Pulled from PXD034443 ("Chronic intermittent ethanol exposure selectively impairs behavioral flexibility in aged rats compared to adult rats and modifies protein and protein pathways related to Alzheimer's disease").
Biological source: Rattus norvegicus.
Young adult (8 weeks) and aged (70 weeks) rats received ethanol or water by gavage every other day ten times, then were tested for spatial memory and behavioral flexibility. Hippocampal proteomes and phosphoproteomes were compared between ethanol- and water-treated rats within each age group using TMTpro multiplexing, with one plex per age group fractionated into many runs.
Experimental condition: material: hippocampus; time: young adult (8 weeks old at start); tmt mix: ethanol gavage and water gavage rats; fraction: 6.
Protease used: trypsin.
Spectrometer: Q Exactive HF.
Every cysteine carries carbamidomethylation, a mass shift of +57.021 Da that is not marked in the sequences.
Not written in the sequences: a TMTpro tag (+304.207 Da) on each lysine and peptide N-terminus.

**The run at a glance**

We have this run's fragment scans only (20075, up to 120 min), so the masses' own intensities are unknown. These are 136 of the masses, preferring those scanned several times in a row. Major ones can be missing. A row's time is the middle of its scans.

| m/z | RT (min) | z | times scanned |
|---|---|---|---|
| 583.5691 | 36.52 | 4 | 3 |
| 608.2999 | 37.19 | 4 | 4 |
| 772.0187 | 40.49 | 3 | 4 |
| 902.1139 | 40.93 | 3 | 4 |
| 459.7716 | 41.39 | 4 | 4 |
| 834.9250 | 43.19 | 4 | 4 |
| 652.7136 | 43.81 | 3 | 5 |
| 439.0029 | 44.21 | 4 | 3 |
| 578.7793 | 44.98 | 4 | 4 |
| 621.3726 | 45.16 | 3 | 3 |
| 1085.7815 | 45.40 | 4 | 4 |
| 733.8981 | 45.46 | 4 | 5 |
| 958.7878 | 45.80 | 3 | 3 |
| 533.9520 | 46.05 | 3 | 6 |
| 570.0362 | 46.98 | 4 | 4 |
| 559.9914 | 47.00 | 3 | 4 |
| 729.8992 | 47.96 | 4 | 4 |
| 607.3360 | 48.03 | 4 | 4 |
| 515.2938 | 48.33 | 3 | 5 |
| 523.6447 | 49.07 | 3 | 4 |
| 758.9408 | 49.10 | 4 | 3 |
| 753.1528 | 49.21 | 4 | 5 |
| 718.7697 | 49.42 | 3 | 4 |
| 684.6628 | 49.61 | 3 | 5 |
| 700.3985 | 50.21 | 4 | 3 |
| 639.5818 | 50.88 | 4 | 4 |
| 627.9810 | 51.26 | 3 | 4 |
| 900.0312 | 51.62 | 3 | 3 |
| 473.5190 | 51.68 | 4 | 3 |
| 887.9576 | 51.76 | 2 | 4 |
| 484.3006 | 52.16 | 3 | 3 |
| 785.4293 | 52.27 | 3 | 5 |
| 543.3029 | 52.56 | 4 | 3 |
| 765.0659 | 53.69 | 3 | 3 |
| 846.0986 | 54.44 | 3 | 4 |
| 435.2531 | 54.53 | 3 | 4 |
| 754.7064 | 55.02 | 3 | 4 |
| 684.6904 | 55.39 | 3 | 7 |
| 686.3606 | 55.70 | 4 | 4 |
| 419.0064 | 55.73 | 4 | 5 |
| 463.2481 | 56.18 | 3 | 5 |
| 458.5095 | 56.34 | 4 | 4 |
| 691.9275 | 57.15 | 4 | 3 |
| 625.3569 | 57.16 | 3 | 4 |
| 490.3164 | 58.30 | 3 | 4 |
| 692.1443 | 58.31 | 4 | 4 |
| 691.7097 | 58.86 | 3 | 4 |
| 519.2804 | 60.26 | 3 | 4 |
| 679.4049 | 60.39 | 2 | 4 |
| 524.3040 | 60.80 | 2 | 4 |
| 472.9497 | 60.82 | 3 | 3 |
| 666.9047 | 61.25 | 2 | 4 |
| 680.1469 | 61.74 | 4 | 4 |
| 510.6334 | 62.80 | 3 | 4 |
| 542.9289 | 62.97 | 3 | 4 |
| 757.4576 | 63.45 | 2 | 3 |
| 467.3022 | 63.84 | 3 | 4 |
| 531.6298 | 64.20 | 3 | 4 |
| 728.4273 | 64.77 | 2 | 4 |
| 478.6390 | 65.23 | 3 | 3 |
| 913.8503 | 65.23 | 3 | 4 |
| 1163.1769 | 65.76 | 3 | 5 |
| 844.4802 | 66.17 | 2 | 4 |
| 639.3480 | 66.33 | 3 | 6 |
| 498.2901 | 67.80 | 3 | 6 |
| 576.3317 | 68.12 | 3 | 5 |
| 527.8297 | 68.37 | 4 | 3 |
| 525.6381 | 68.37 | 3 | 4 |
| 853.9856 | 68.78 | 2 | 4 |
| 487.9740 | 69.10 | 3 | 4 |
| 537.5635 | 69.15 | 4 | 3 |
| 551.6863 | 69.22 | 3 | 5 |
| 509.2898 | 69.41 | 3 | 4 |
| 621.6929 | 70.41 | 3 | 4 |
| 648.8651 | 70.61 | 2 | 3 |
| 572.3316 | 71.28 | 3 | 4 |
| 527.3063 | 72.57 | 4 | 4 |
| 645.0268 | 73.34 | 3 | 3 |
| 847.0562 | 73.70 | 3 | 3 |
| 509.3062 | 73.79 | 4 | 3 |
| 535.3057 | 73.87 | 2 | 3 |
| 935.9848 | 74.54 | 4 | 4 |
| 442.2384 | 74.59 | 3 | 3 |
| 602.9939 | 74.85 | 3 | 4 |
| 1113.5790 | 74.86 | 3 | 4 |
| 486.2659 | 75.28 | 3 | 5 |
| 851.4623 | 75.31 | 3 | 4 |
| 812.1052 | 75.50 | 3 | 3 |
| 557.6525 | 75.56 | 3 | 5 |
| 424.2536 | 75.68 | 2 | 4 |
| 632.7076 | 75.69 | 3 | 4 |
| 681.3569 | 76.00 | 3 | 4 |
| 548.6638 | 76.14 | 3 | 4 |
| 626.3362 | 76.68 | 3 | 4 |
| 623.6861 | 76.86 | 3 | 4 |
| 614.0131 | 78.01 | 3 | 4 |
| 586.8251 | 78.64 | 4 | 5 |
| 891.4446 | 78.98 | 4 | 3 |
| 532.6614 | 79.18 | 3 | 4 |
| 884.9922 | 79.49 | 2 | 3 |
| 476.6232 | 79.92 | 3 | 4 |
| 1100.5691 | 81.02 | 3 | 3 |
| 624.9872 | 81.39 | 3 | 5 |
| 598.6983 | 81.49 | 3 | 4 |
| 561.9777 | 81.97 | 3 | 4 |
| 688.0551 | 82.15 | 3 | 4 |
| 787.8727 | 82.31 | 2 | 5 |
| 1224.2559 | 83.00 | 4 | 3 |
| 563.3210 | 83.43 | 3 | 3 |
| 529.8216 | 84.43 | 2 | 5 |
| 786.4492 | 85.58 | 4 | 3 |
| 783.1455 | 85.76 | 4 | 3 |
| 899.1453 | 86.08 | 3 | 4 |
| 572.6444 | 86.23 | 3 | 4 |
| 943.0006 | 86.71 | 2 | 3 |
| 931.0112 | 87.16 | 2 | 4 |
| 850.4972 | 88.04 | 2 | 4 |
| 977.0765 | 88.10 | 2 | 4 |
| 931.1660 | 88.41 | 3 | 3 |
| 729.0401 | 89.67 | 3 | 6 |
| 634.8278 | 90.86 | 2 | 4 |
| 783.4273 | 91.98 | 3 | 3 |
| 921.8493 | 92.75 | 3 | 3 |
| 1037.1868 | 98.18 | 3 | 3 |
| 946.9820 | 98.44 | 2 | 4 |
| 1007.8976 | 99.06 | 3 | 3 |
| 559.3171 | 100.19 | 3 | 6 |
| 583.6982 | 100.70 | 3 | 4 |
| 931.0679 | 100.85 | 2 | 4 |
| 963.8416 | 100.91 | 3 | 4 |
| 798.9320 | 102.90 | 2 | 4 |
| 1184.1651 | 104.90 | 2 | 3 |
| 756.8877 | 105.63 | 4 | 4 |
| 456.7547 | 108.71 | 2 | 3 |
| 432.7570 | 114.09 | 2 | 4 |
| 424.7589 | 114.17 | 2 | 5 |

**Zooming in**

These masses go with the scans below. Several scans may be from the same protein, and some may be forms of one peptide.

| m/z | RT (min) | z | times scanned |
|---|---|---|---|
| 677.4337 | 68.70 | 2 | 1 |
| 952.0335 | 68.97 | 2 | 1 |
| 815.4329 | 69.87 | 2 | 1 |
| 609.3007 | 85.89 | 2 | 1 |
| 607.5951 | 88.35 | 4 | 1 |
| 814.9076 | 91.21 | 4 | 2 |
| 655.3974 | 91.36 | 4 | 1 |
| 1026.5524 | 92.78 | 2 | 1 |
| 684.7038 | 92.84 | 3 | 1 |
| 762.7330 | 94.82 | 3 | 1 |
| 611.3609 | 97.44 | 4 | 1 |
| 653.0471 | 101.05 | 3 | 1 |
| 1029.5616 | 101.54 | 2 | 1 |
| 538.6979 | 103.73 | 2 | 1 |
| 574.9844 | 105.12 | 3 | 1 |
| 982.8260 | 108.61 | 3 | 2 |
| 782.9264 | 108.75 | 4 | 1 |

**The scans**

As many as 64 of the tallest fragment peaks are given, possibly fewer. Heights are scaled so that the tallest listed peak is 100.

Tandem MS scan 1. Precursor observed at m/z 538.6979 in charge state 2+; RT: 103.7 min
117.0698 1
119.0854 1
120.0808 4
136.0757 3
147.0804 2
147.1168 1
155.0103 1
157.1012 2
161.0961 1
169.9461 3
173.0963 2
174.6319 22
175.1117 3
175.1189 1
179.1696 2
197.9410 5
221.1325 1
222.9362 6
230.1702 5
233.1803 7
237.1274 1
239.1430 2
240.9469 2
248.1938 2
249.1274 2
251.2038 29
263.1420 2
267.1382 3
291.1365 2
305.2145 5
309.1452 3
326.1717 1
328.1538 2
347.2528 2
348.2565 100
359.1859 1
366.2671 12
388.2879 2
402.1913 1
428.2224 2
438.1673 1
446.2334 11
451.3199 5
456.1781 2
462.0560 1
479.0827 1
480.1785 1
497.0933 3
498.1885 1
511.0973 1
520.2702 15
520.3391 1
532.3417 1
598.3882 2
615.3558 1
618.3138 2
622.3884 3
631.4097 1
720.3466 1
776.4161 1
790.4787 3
Peak identities: none made
Proposed sequence: none found

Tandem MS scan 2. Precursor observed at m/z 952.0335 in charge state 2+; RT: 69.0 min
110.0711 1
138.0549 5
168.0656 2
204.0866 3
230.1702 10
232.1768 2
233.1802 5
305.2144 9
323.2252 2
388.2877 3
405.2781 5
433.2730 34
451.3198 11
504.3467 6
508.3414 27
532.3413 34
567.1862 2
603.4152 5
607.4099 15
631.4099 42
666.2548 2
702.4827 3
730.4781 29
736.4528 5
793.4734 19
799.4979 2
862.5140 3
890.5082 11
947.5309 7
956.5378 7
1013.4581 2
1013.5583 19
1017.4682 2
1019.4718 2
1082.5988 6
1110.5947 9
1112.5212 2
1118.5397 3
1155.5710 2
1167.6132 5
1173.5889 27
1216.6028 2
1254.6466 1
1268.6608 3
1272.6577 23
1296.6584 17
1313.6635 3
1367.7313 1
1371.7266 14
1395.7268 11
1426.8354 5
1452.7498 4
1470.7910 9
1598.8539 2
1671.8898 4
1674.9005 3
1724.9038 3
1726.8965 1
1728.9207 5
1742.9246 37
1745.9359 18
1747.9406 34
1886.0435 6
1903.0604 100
Peak identities: 305.2144 is cleaved tag, 405.2781 is a1, 433.2730 is b1, 451.3198 is y1, 504.3467 is a2, 508.3414 is y2, 532.3413 is b2, 603.4152 is a3, 607.4099 is y3, 631.4099 is b3, 702.4827 is a4, 730.4781 is b4, 736.4528 is y4, 793.4734 is y5, 862.5140 is a5, 890.5082 is b5, 947.5309 is b6, 956.5378 is y6, 1013.5583 is y7, 1082.5988 is a7, 1110.5947 is b7, 1155.5710 is y8-H2O, 1167.6132 is b8, 1173.5889 is y8, 1254.6466 is y9-H2O, 1268.6608 is a9, 1272.6577 is y9, 1296.6584 is b9, 1367.7313 is a10, 1371.7266 is y10, 1395.7268 is b10, 1452.7498 is b11, 1470.7910 is y11, 1903.0604 is parent
Proposed sequence: QVVVCGYGEVGK, probability 0.99

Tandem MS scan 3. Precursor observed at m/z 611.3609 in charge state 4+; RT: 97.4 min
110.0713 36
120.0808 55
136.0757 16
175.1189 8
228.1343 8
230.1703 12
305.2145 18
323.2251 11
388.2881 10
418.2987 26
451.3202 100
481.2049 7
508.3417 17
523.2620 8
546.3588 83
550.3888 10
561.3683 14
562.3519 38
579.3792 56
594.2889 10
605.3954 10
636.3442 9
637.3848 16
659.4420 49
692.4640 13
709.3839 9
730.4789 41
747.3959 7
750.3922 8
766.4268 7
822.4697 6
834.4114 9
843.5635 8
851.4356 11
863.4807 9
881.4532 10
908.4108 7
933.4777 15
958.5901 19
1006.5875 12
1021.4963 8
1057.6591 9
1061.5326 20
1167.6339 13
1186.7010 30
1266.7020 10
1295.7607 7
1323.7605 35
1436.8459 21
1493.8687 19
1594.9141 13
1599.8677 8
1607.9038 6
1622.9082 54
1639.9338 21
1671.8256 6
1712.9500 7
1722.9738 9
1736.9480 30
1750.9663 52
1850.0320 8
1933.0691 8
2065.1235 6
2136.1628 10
Peak identities: 110.0713 is imm H, 305.2145 is cleaved tag, 418.2987 is b1, 451.3202 is y1, 481.2049 is int(DVEH), 546.3588 is b2, 561.3683 is y2-H2O, 562.3519 is y2-NH3, 579.3792 is y2, 659.4420 is b3, 692.4640 is y3, 730.4789 is b4, 843.5635 is b5, 958.5901 is b6, 1006.5875 is y6, 1057.6591 is b7, 1186.7010 is b8, 1295.7607 is a9, 1323.7605 is b9, 1436.8459 is b10, 1493.8687 is b11, 1594.9141 is a12, 1599.8677 is y11, 1622.9082 is b12, 1712.9500 is y12, 1722.9738 is a13, 1750.9663 is b13
Proposed sequence: LQLALDVEHLGEQIQK, probability 0.99

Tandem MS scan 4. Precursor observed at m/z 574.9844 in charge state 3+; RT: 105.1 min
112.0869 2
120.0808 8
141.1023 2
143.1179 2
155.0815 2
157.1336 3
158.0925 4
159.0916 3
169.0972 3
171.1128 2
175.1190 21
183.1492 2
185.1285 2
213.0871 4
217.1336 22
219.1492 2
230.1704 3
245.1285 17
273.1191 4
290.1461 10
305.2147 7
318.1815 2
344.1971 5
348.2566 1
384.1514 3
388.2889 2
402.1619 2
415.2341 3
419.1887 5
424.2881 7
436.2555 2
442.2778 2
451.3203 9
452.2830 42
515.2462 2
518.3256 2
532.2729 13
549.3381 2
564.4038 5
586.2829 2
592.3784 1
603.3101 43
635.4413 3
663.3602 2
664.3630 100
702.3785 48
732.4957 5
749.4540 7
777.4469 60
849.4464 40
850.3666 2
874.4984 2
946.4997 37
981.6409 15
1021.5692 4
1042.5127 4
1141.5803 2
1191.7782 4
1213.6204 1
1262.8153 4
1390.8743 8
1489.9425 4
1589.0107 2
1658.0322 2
Peak identities: 112.0869 is imm R-NH3, 120.0808 is imm F, 143.1179 is int(VA-CO), 157.1336 is int(AL-CO), 158.0925 is y1-NH3, 171.1128 is int(VA), 175.1190 is y1, 185.1285 is int(AL), 213.0871 is int(PD), 217.1336 is int(PF-CO), 245.1285 is int(PF), 273.1191 is y2-NH3, 290.1461 is y2, 305.2147 is cleaved tag, 318.1815 is int(FVA), 344.1971 is int(PFV), 402.1619 is y3-NH3, 415.2341 is int(PFVA), 419.1887 is y3, 424.2881 is a1, 452.2830 is b1, 515.2462 is y4-NH3, 532.2729 is y4, 549.3381 is b2, 586.2829 is y5-NH3, 603.3101 is y5, 664.3630 is b3, 702.3785 is y6, 749.4540 is a4, 777.4469 is b4, 849.4464 is y7, 874.4984 is b5, 946.4997 is y8, 1021.5692 is b6
Proposed sequence: FPDLPFVALEDR, probability 0.99

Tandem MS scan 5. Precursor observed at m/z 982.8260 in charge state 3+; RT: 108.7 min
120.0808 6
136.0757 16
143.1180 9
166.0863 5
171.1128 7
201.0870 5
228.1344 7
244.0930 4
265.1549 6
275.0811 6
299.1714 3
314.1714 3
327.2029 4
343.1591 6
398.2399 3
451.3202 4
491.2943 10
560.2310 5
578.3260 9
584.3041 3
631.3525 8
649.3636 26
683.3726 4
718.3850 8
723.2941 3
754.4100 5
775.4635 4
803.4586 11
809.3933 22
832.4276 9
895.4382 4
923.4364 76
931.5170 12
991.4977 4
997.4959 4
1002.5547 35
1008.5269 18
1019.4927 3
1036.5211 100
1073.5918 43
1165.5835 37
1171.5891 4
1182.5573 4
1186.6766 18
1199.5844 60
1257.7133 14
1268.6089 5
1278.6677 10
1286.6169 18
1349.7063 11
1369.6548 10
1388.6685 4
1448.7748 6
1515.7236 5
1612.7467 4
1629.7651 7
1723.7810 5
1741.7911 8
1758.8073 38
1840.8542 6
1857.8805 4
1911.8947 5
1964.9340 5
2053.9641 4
Peak identities: 120.0808 is imm F, 136.0757 is imm Y, 143.1180 is int(VA-CO), 166.0863 is y1, 171.1128 is int(VA), 201.0870 is int(AE), 228.1344 is int(NI), 244.0930 is int(NE), 265.1549 is y2, 275.0811 is int(CN), 299.1714 is int(AGVA), 314.1714 is int(LAE), 327.2029 is int(AAAL), 343.1591 is int(NEV), 491.2943 is b1, 578.3260 is b2, 631.3525 is b3-H2O, 649.3636 is b3, 809.3933 is b4, 895.4382 is a5, 923.4364 is b5, 1008.5269 is a6, 1019.4927 is b6-NH3, 1036.5211 is b6, 1171.5891 is a7, 1182.5573 is b7-NH3, 1199.5844 is b7, 1268.6089 is b8-H2O, 1286.6169 is b8, 1369.6548 is b9-H2O, 1515.7236 is b10, 1612.7467 is b11-NH3, 1629.7651 is b11, 1741.7911 is b12-NH3, 1758.8073 is b12, 1840.8542 is b13-NH3, 1857.8805 is b13, 1911.8947 is b14-NH3, 2053.9641 is b16-NH3
Proposed sequence: WSACNIYSTQNEVAAALAEAGVAVF, probability 0.99

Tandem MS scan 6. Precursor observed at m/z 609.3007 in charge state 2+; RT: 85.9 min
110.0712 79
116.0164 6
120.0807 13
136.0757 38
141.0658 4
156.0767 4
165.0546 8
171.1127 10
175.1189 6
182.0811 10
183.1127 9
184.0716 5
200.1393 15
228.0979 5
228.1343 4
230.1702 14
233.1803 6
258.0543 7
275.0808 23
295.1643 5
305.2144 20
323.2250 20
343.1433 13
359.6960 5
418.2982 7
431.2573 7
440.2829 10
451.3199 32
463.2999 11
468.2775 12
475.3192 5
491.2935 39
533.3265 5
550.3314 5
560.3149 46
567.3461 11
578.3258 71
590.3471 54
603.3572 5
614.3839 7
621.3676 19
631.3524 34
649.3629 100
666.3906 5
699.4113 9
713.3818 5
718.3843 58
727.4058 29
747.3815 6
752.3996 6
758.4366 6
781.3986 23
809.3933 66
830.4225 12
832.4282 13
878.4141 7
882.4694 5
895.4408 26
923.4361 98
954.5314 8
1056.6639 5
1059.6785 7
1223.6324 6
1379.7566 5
Against scan 5, the neutral mass is about 1728.87 Da lighter. Shared peaks include scan 5's b1, b2, b3, b4 and b5.
Peak identities: 136.0757 is imm Y, 182.0811 is y1, 200.1393 is int(NI-CO), 228.1343 is int(NI), 275.0808 is int(CN), 295.1643 is y2, 305.2144 is cleaved tag, 463.2999 is a1, 491.2935 is b1, 550.3314 is a2, 560.3149 is b2-H2O, 578.3258 is b2, 621.3676 is a3, 631.3524 is b3-H2O, 649.3629 is b3, 781.3986 is a4, 809.3933 is b4, 895.4408 is a5, 923.4361 is b5
Proposed sequence: WSACNIY, probability 0.98

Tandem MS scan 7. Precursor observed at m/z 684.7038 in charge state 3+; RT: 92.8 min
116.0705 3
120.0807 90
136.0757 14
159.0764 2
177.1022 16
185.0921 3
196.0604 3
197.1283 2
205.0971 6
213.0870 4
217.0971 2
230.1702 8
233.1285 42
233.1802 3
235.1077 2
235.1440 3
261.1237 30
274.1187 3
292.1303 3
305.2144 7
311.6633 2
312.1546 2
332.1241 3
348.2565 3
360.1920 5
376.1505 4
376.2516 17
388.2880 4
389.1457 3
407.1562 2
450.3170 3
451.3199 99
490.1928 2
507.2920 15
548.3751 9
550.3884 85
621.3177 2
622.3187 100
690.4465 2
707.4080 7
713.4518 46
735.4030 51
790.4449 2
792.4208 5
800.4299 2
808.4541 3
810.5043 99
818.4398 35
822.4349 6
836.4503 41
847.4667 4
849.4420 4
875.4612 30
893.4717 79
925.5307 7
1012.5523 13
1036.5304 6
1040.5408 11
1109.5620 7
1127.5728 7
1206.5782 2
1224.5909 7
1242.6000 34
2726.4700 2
Peak identities: 120.0807 is imm F, 136.0757 is imm Y, 159.0764 is int(TG), 177.1022 is int(GF-CO), 185.0921 is int(DP-CO), 205.0971 is int(GF), 213.0870 is int(DP), 217.0971 is int(FS-H2O), 233.1285 is int(PY-CO), 235.1077 is int(FS), 261.1237 is int(PY), 274.1187 is int(GFS-H2O), 292.1303 is int(GFS), 305.2144 is cleaved tag, 348.2565 is a1, 360.1920 is int(PYV), 376.1505 is int(DPY), 376.2516 is b1, 407.1562 is int(GFSD), 451.3199 is y1, 507.2920 is b2, 550.3884 is y2, 622.3187 is b3, 707.4080 is a4, 713.4518 is y3, 735.4030 is b4, 808.4541 is a5, 810.5043 is y4, 818.4398 is b5-H2O, 836.4503 is b5, 875.4612 is b6-H2O, 893.4717 is b6, 925.5307 is y5, 1012.5523 is a7, 1040.5408 is b7, 1109.5620 is b8-H2O, 1127.5728 is b8, 1224.5909 is b9-H2O, 1242.6000 is b9
Proposed sequence: AMDLTGFSDPYVK, probability 0.99

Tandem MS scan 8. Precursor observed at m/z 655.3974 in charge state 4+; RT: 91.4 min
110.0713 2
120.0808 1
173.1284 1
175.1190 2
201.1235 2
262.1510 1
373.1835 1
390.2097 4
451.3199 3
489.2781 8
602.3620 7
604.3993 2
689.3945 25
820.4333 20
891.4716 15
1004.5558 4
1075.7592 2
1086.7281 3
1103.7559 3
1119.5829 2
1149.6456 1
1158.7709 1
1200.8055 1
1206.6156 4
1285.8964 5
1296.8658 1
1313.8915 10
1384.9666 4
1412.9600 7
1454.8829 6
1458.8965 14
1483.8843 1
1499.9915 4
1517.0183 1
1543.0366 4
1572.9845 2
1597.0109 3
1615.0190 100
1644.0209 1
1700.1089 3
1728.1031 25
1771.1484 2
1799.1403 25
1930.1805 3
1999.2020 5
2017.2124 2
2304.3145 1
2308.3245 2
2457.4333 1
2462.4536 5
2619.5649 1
Peak identities: 173.1284 is int(SL-CO), 175.1190 is y1, 201.1235 is int(SL), 262.1510 is y2, 373.1835 is y3-NH3, 390.2097 is y3, 489.2781 is y4, 602.3620 is y5, 689.3945 is y6, 820.4333 is y7, 891.4716 is y8, 1004.5558 is y9, 1075.7592 is a4, 1086.7281 is b4-NH3, 1103.7559 is b4, 1119.5829 is y10, 1200.8055 is b5, 1206.6156 is y11, 1285.8964 is a6, 1296.8658 is b6-NH3, 1313.8915 is b6, 1384.9666 is a7, 1412.9600 is b7, 1499.9915 is b8, 1597.0109 is b9-H2O, 1615.0190 is b9, 1700.1089 is a10, 1728.1031 is b10, 1771.1484 is a11, 1799.1403 is b11, 1930.1805 is b12, 1999.2020 is b13-H2O, 2017.2124 is b13
Proposed sequence: RKPIPLVSDLAMSLVQSR, probability 0.99

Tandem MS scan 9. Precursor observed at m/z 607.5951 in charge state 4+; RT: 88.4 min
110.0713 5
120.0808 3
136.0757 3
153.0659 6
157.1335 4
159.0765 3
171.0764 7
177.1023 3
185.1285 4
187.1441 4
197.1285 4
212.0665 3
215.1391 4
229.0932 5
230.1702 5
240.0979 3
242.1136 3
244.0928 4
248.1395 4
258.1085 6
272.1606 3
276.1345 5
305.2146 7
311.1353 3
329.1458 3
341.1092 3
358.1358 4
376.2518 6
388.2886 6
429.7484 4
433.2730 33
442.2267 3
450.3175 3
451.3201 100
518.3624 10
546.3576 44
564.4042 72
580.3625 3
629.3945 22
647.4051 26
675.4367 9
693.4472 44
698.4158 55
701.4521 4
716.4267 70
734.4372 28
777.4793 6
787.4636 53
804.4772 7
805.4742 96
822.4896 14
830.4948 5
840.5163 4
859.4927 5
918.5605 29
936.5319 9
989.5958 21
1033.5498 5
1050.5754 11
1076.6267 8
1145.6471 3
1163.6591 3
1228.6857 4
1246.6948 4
Peak identities: 157.1335 is int(AL-CO), 159.0765 is int(SA), 185.1285 is int(AL), 187.1441 is int(IT-CO), 197.1285 is int(IT-H2O), 215.1391 is int(IT), 229.0932 is int(NN), 244.0928 is int(NE), 272.1606 is int(GIT), 305.2146 is cleaved tag, 358.1358 is int(NNE), 376.2518 is b1, 433.2730 is b2, 451.3201 is y1, 518.3624 is a3, 546.3576 is b3, 564.4042 is y2, 629.3945 is b4-H2O, 647.4051 is b4, 675.4367 is y3-H2O, 693.4472 is y3, 716.4267 is b5-H2O, 734.4372 is b5, 777.4793 is a6, 787.4636 is b6-H2O, 804.4772 is y4-H2O, 805.4742 is b6, 822.4896 is y4, 918.5605 is b7, 936.5319 is y5, 989.5958 is b8, 1033.5498 is y6-NH3, 1050.5754 is y6, 1076.6267 is b9, 1145.6471 is b10-H2O, 1163.6591 is b10, 1246.6948 is b11-H2O
Proposed sequence: AGITSALASSTLNNEELK, probability 0.99

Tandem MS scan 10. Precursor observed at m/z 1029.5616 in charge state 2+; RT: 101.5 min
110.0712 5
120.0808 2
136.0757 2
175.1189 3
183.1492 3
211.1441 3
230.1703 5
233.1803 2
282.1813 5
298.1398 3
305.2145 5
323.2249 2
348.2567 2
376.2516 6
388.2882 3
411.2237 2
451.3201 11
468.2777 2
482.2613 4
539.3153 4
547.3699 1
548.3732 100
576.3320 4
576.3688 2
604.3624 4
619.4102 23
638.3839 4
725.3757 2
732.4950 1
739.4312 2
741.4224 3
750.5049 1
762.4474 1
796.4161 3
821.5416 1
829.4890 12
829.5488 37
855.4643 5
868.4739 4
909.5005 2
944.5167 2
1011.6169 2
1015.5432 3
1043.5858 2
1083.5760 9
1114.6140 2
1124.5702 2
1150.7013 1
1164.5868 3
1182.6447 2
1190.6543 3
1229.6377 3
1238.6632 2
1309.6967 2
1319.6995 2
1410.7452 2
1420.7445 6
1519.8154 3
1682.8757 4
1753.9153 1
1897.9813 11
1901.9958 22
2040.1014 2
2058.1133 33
Peak identities: 120.0808 is imm F, 136.0757 is imm Y, 175.1189 is y1, 305.2145 is cleaved tag, 348.2567 is a1, 376.2516 is b1, 539.3153 is b2, 638.3839 is b3, 739.4312 is b4, 829.4890 is y8, 868.4739 is b5, 944.5167 is y9, 1015.5432 is b6, 1043.5858 is y10, 1114.6140 is b7, 1190.6543 is y11, 1229.6377 is b8, 1319.6995 is y12, 1420.7445 is y13, 1519.8154 is y14, 1682.8757 is y15, 2058.1133 is parent
Proposed sequence: AYVTEFVDLGNVSALR, probability 0.99

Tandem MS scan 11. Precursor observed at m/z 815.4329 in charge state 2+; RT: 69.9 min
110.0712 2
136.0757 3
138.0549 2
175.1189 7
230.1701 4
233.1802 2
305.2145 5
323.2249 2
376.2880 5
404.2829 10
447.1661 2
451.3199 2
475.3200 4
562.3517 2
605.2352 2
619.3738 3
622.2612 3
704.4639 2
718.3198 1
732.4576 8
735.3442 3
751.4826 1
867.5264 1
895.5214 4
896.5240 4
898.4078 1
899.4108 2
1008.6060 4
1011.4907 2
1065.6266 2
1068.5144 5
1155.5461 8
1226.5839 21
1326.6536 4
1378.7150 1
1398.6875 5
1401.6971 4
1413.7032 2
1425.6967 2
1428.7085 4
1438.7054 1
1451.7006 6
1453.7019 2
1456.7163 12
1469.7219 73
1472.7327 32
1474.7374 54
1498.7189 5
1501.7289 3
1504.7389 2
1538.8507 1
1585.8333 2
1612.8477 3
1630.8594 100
Peak identities: 136.0757 is imm Y, 175.1189 is y1, 305.2145 is cleaved tag, 376.2880 is a1, 404.2829 is b1, 447.1661 is y3-NH3, 475.3200 is b2, 562.3517 is b3, 605.2352 is y5-NH3, 619.3738 is b4, 622.2612 is y5, 704.4639 is a5, 718.3198 is y6-NH3, 732.4576 is b5, 735.3442 is y6, 867.5264 is a6, 895.5214 is b6, 896.5240 is b6 13C, 898.4078 is y7, 1008.6060 is b7, 1011.4907 is y8, 1065.6266 is b8, 1068.5144 is y9, 1155.5461 is y10, 1226.5839 is y11
Proposed sequence: VASGLYLGTCER, probability 0.99

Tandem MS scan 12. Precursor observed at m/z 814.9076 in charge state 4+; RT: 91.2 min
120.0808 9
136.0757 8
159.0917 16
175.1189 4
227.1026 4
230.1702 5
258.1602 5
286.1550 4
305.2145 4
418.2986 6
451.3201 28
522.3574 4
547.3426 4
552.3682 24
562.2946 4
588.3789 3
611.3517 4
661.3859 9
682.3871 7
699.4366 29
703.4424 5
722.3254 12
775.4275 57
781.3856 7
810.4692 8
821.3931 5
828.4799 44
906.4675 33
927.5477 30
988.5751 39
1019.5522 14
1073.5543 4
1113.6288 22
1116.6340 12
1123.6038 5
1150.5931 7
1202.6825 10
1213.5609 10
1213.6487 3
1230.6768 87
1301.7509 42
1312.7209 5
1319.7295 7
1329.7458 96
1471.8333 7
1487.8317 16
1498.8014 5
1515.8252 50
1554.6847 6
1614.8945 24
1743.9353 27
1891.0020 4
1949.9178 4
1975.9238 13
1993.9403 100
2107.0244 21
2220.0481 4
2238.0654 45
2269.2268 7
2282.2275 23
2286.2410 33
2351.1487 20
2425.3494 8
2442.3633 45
Peak identities: 136.0757 is imm Y, 175.1189 is y1, 305.2145 is cleaved tag, 418.2986 is b1, 547.3426 is b2, 562.2946 is y5, 661.3859 is b3, 722.3254 is y6, 775.4275 is b4, 821.3931 is y7, 906.4675 is b5, 1019.5522 is b6, 1150.5931 is b7, 1213.5609 is y11, 1554.6847 is y14, 1975.9238 is y18-H2O, 1993.9403 is y18, 2107.0244 is y19, 2220.0481 is y20-H2O, 2238.0654 is y20, 2351.1487 is y21
Proposed sequence: LENNMLMLPSVRPEDAGTYVCTATNR, probability 0.99
Another precursor seems to contribute: RIEGLDQNVWVEFTK, charge 3, m/z 814.79; its peaks: 451.3201 is y1, 552.3682 is y2, 699.4366 is y3, 703.4424 is b3, 828.4799 is y4, 927.5477 is y5, 988.5751 is b6, 1113.6288 is y6, 1116.6340 is b7, 1230.6768 is b8, 1329.7458 is b9, 1515.8252 is b10, 1614.8945 is b11, 1743.9353 is b12, 1891.0020 is b13

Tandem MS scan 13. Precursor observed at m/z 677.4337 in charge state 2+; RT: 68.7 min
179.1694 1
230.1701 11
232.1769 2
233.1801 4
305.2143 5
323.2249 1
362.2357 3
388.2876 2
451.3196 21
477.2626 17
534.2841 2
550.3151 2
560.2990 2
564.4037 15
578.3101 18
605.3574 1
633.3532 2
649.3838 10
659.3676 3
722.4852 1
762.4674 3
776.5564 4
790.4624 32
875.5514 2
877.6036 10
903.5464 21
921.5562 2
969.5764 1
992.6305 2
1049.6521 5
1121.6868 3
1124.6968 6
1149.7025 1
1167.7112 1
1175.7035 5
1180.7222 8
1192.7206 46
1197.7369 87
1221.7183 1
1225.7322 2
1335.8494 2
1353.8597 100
Peak identities: 305.2143 is cleaved tag, 362.2357 is b1, 451.3196 is y1, 477.2626 is b2, 550.3151 is a3, 560.2990 is b3-H2O, 564.4037 is y2, 578.3101 is b3, 659.3676 is b4-H2O, 762.4674 is a5, 776.5564 is y4, 790.4624 is b5, 875.5514 is a6, 877.6036 is y5, 903.5464 is b6, 992.6305 is y6, 1353.8597 is parent
Proposed sequence: GDTVLLK, probability 0.99

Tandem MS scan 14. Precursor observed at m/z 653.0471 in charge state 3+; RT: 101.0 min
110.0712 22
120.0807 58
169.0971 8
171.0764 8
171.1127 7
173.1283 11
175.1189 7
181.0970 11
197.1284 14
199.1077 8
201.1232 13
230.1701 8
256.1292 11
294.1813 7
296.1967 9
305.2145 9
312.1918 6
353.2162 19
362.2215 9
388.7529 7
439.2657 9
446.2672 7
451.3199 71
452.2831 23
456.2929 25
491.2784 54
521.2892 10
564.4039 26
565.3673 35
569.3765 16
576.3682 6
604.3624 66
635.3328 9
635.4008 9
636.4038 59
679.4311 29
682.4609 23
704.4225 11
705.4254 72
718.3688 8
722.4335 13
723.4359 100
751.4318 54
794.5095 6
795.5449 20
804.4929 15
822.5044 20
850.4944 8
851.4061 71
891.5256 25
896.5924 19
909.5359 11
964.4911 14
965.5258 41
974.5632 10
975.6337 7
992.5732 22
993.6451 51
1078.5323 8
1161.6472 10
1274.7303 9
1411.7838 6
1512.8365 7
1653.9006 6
Peak identities: 175.1189 is y1, 294.1813 is int(IPT-H2O), 305.2145 is cleaved tag, 312.1918 is int(IPT), 439.2657 is y4-NH3, 456.2929 is y4, 521.2892 is b2, 569.3765 is y5, 635.3328 is b3, 682.4609 is y6, 718.3688 is b4-H2O, 795.5449 is y7, 851.4061 is b5, 896.5924 is y8, 964.4911 is b6, 975.6337 is y9-H2O, 993.6451 is y9
Proposed sequence: SENTDIPTLLIPAIR, probability 0.99

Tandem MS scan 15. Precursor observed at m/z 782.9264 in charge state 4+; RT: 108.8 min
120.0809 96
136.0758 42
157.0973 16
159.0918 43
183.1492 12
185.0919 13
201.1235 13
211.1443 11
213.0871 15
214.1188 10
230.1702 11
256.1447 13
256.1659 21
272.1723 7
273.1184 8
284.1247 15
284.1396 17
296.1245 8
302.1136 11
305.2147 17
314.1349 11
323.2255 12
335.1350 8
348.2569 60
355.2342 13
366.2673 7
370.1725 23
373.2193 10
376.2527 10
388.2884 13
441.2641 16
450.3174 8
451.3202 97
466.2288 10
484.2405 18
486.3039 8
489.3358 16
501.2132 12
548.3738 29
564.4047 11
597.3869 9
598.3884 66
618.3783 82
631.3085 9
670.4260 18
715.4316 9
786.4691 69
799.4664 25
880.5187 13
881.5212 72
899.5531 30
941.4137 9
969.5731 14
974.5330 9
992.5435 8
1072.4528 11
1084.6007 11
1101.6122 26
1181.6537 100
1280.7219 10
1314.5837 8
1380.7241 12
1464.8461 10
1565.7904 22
Peak identities: 120.0809 is imm F, 159.0918 is imm W, 185.0919 is int(PD-CO), 201.1235 is int(LS), 213.0871 is int(PD), 272.1723 is y2, 284.1247 is int(PDA), 302.1136 is int(DW), 305.2147 is cleaved tag, 348.2569 is a1, 373.2193 is y3, 376.2527 is b1, 484.2405 is int(PALSD), 486.3039 is y4, 489.3358 is b2, 618.3783 is b3, 670.4260 is y6, 715.4316 is b4, 786.4691 is b5, 799.4664 is y7, 880.5187 is y8-H2O, 899.5531 is b6, 969.5731 is y9, 1084.6007 is y10, 1101.6122 is b8, 1181.6537 is y11, 1280.7219 is y12
Proposed sequence: ALEPALSDISVDWFVPDAVEALLTPR, probability 0.99

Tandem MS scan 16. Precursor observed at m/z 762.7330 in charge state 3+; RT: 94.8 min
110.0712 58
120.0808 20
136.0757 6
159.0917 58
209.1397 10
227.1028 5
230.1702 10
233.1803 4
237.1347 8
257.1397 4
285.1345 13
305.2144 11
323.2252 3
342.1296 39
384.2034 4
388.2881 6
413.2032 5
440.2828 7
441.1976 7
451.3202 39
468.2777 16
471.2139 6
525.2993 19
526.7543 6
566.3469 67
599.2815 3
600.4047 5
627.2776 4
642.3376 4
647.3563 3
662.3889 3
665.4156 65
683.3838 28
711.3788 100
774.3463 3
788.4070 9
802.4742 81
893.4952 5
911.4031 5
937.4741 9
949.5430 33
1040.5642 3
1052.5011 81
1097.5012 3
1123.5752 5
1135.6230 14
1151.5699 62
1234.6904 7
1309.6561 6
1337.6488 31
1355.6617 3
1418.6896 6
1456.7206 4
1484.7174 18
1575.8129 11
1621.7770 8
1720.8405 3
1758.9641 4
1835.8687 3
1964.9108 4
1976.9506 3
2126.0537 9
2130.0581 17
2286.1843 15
Peak identities: 110.0712 is imm H, 120.0808 is imm F, 136.0757 is imm Y, 159.0917 is imm W, 209.1397 is int(HV-CO), 227.1028 is int(PE), 237.1347 is int(HV), 257.1397 is int(FH-CO), 285.1345 is int(FH), 305.2144 is cleaved tag, 342.1296 is int(PED), 384.2034 is int(FHV), 440.2828 is a1, 441.1976 is int(PEDV), 451.3202 is y1, 468.2777 is b1, 471.2139 is int(WFH), 525.2993 is b2, 566.3469 is y2, 627.2776 is int(PEDVW), 665.4156 is y3, 683.3838 is a3, 711.3788 is b3, 774.3463 is int(PEDVWF), 788.4070 is y10++, 802.4742 is y4, 937.4741 is b5, 949.5430 is y5, 1052.5011 is b6, 1123.5752 is a7, 1135.6230 is y6, 1151.5699 is b7, 1234.6904 is y7, 1309.6561 is a8, 1337.6488 is b8, 1456.7206 is a9, 1484.7174 is b9, 1575.8129 is y10, 1621.7770 is b10, 1720.8405 is b11, 1835.8687 is b12, 2286.1843 is parent
Proposed sequence: YGWPEDVWFHVDK, probability 0.99

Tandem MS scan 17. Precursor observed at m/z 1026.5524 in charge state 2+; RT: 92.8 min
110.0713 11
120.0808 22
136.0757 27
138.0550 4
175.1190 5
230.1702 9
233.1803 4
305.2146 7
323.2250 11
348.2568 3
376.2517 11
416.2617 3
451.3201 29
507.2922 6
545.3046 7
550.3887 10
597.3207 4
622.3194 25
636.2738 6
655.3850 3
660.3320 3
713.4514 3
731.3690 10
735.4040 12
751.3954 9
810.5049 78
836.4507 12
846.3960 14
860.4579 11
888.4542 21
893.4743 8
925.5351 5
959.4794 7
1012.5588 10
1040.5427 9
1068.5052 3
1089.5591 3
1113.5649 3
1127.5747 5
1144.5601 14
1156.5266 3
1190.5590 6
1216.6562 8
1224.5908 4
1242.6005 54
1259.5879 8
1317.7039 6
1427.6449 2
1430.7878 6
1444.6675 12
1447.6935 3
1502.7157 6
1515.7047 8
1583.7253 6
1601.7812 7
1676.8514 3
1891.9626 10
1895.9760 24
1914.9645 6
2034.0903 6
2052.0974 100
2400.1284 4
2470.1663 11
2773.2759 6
Same neutral mass as scan 7, in a different charge state and at about the same time. Recurring here: that scan's b7, b8, b9, y1, y2, y3, y4 and y5.
Peak identities: 120.0808 is imm F, 136.0757 is imm Y, 305.2146 is cleaved tag, 348.2568 is a1, 376.2517 is b1, 451.3201 is y1, 507.2922 is b2, 550.3887 is y2, 622.3194 is b3, 713.4514 is y3, 735.4040 is b4, 810.5049 is y4, 836.4507 is b5, 893.4743 is b6, 925.5351 is y5, 1012.5588 is y6, 1040.5427 is b7, 1127.5747 is b8, 1216.6562 is y8, 1224.5908 is b9-H2O, 1242.6005 is b9, 1317.7039 is y9, 1430.7878 is y10, 1502.7157 is b11, 1601.7812 is b12, 1676.8514 is y12, 2052.0974 is parent
Proposed sequence: AMDLTGFSDPYVK, probability 0.99

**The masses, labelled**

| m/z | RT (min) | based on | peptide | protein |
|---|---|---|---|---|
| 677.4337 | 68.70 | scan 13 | GDTVLLK | Vcp (or a close relative) |
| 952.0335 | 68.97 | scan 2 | QVVVCGYGEVGK | Ahcyl1 |
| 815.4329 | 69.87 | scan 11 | VASGLYLGTCER | Hspg2 |
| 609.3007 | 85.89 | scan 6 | WSACNIY | Ahcyl1 |
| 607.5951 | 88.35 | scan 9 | AGITSALASSTLNNEELK | Unc13a |
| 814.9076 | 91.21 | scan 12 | LENNMLMLPSVRPEDAGTYVCTATNR | Hspg2 |
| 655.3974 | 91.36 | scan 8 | RKPIPLVSDLAMSLVQSR | Unc13a |
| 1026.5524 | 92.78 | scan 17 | AMDLTGFSDPYVK | Syt3 |
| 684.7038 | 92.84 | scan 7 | AMDLTGFSDPYVK | Syt3 |
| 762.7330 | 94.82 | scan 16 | YGWPEDVWFHVDK | Ccdc25 |
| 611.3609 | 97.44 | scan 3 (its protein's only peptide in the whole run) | LQLALDVEHLGEQIQK | Cog2 (rests on one peptide) |
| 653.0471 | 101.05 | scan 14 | SENTDIPTLLIPAIR | Hspg2 |
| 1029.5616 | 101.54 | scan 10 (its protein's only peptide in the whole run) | AYVTEFVDLGNVSALR | Scn3a (or a close relative) (rests on one peptide) |
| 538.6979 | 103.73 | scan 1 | not assigned | - |
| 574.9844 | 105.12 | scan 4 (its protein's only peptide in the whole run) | FPDLPFVALEDR | Nt5m (rests on one peptide) |
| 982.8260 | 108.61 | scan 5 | WSACNIYSTQNEVAAALAEAGVAVF | Ahcyl1 |
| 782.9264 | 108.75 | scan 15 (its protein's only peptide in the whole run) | ALEPALSDISVDWFVPDAVEALLTPR | Vwa5b2 (rests on one peptide) |

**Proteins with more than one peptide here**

- Scans 2, 5 and 6: 3 peptides of S-adenosylhomocysteine hydrolase-like protein 1 (Ahcyl1, B5DFN2). These scans cover residues 127-151 and 266-277 of its 483 residues.
- Scans 8 and 9: 2 peptides of Protein unc-13 homolog A (Unc13a, Q62768). These scans cover residues 510-527 and 529-546 of its 1735 residues.
- Scans 11, 12 and 14: 3 peptides of Heparan sulfate proteoglycan 2 (Hspg2, F1LTJ5). These scans cover residues 1163-1174, 2017-2031 and 3633-3658 of its 4408 residues.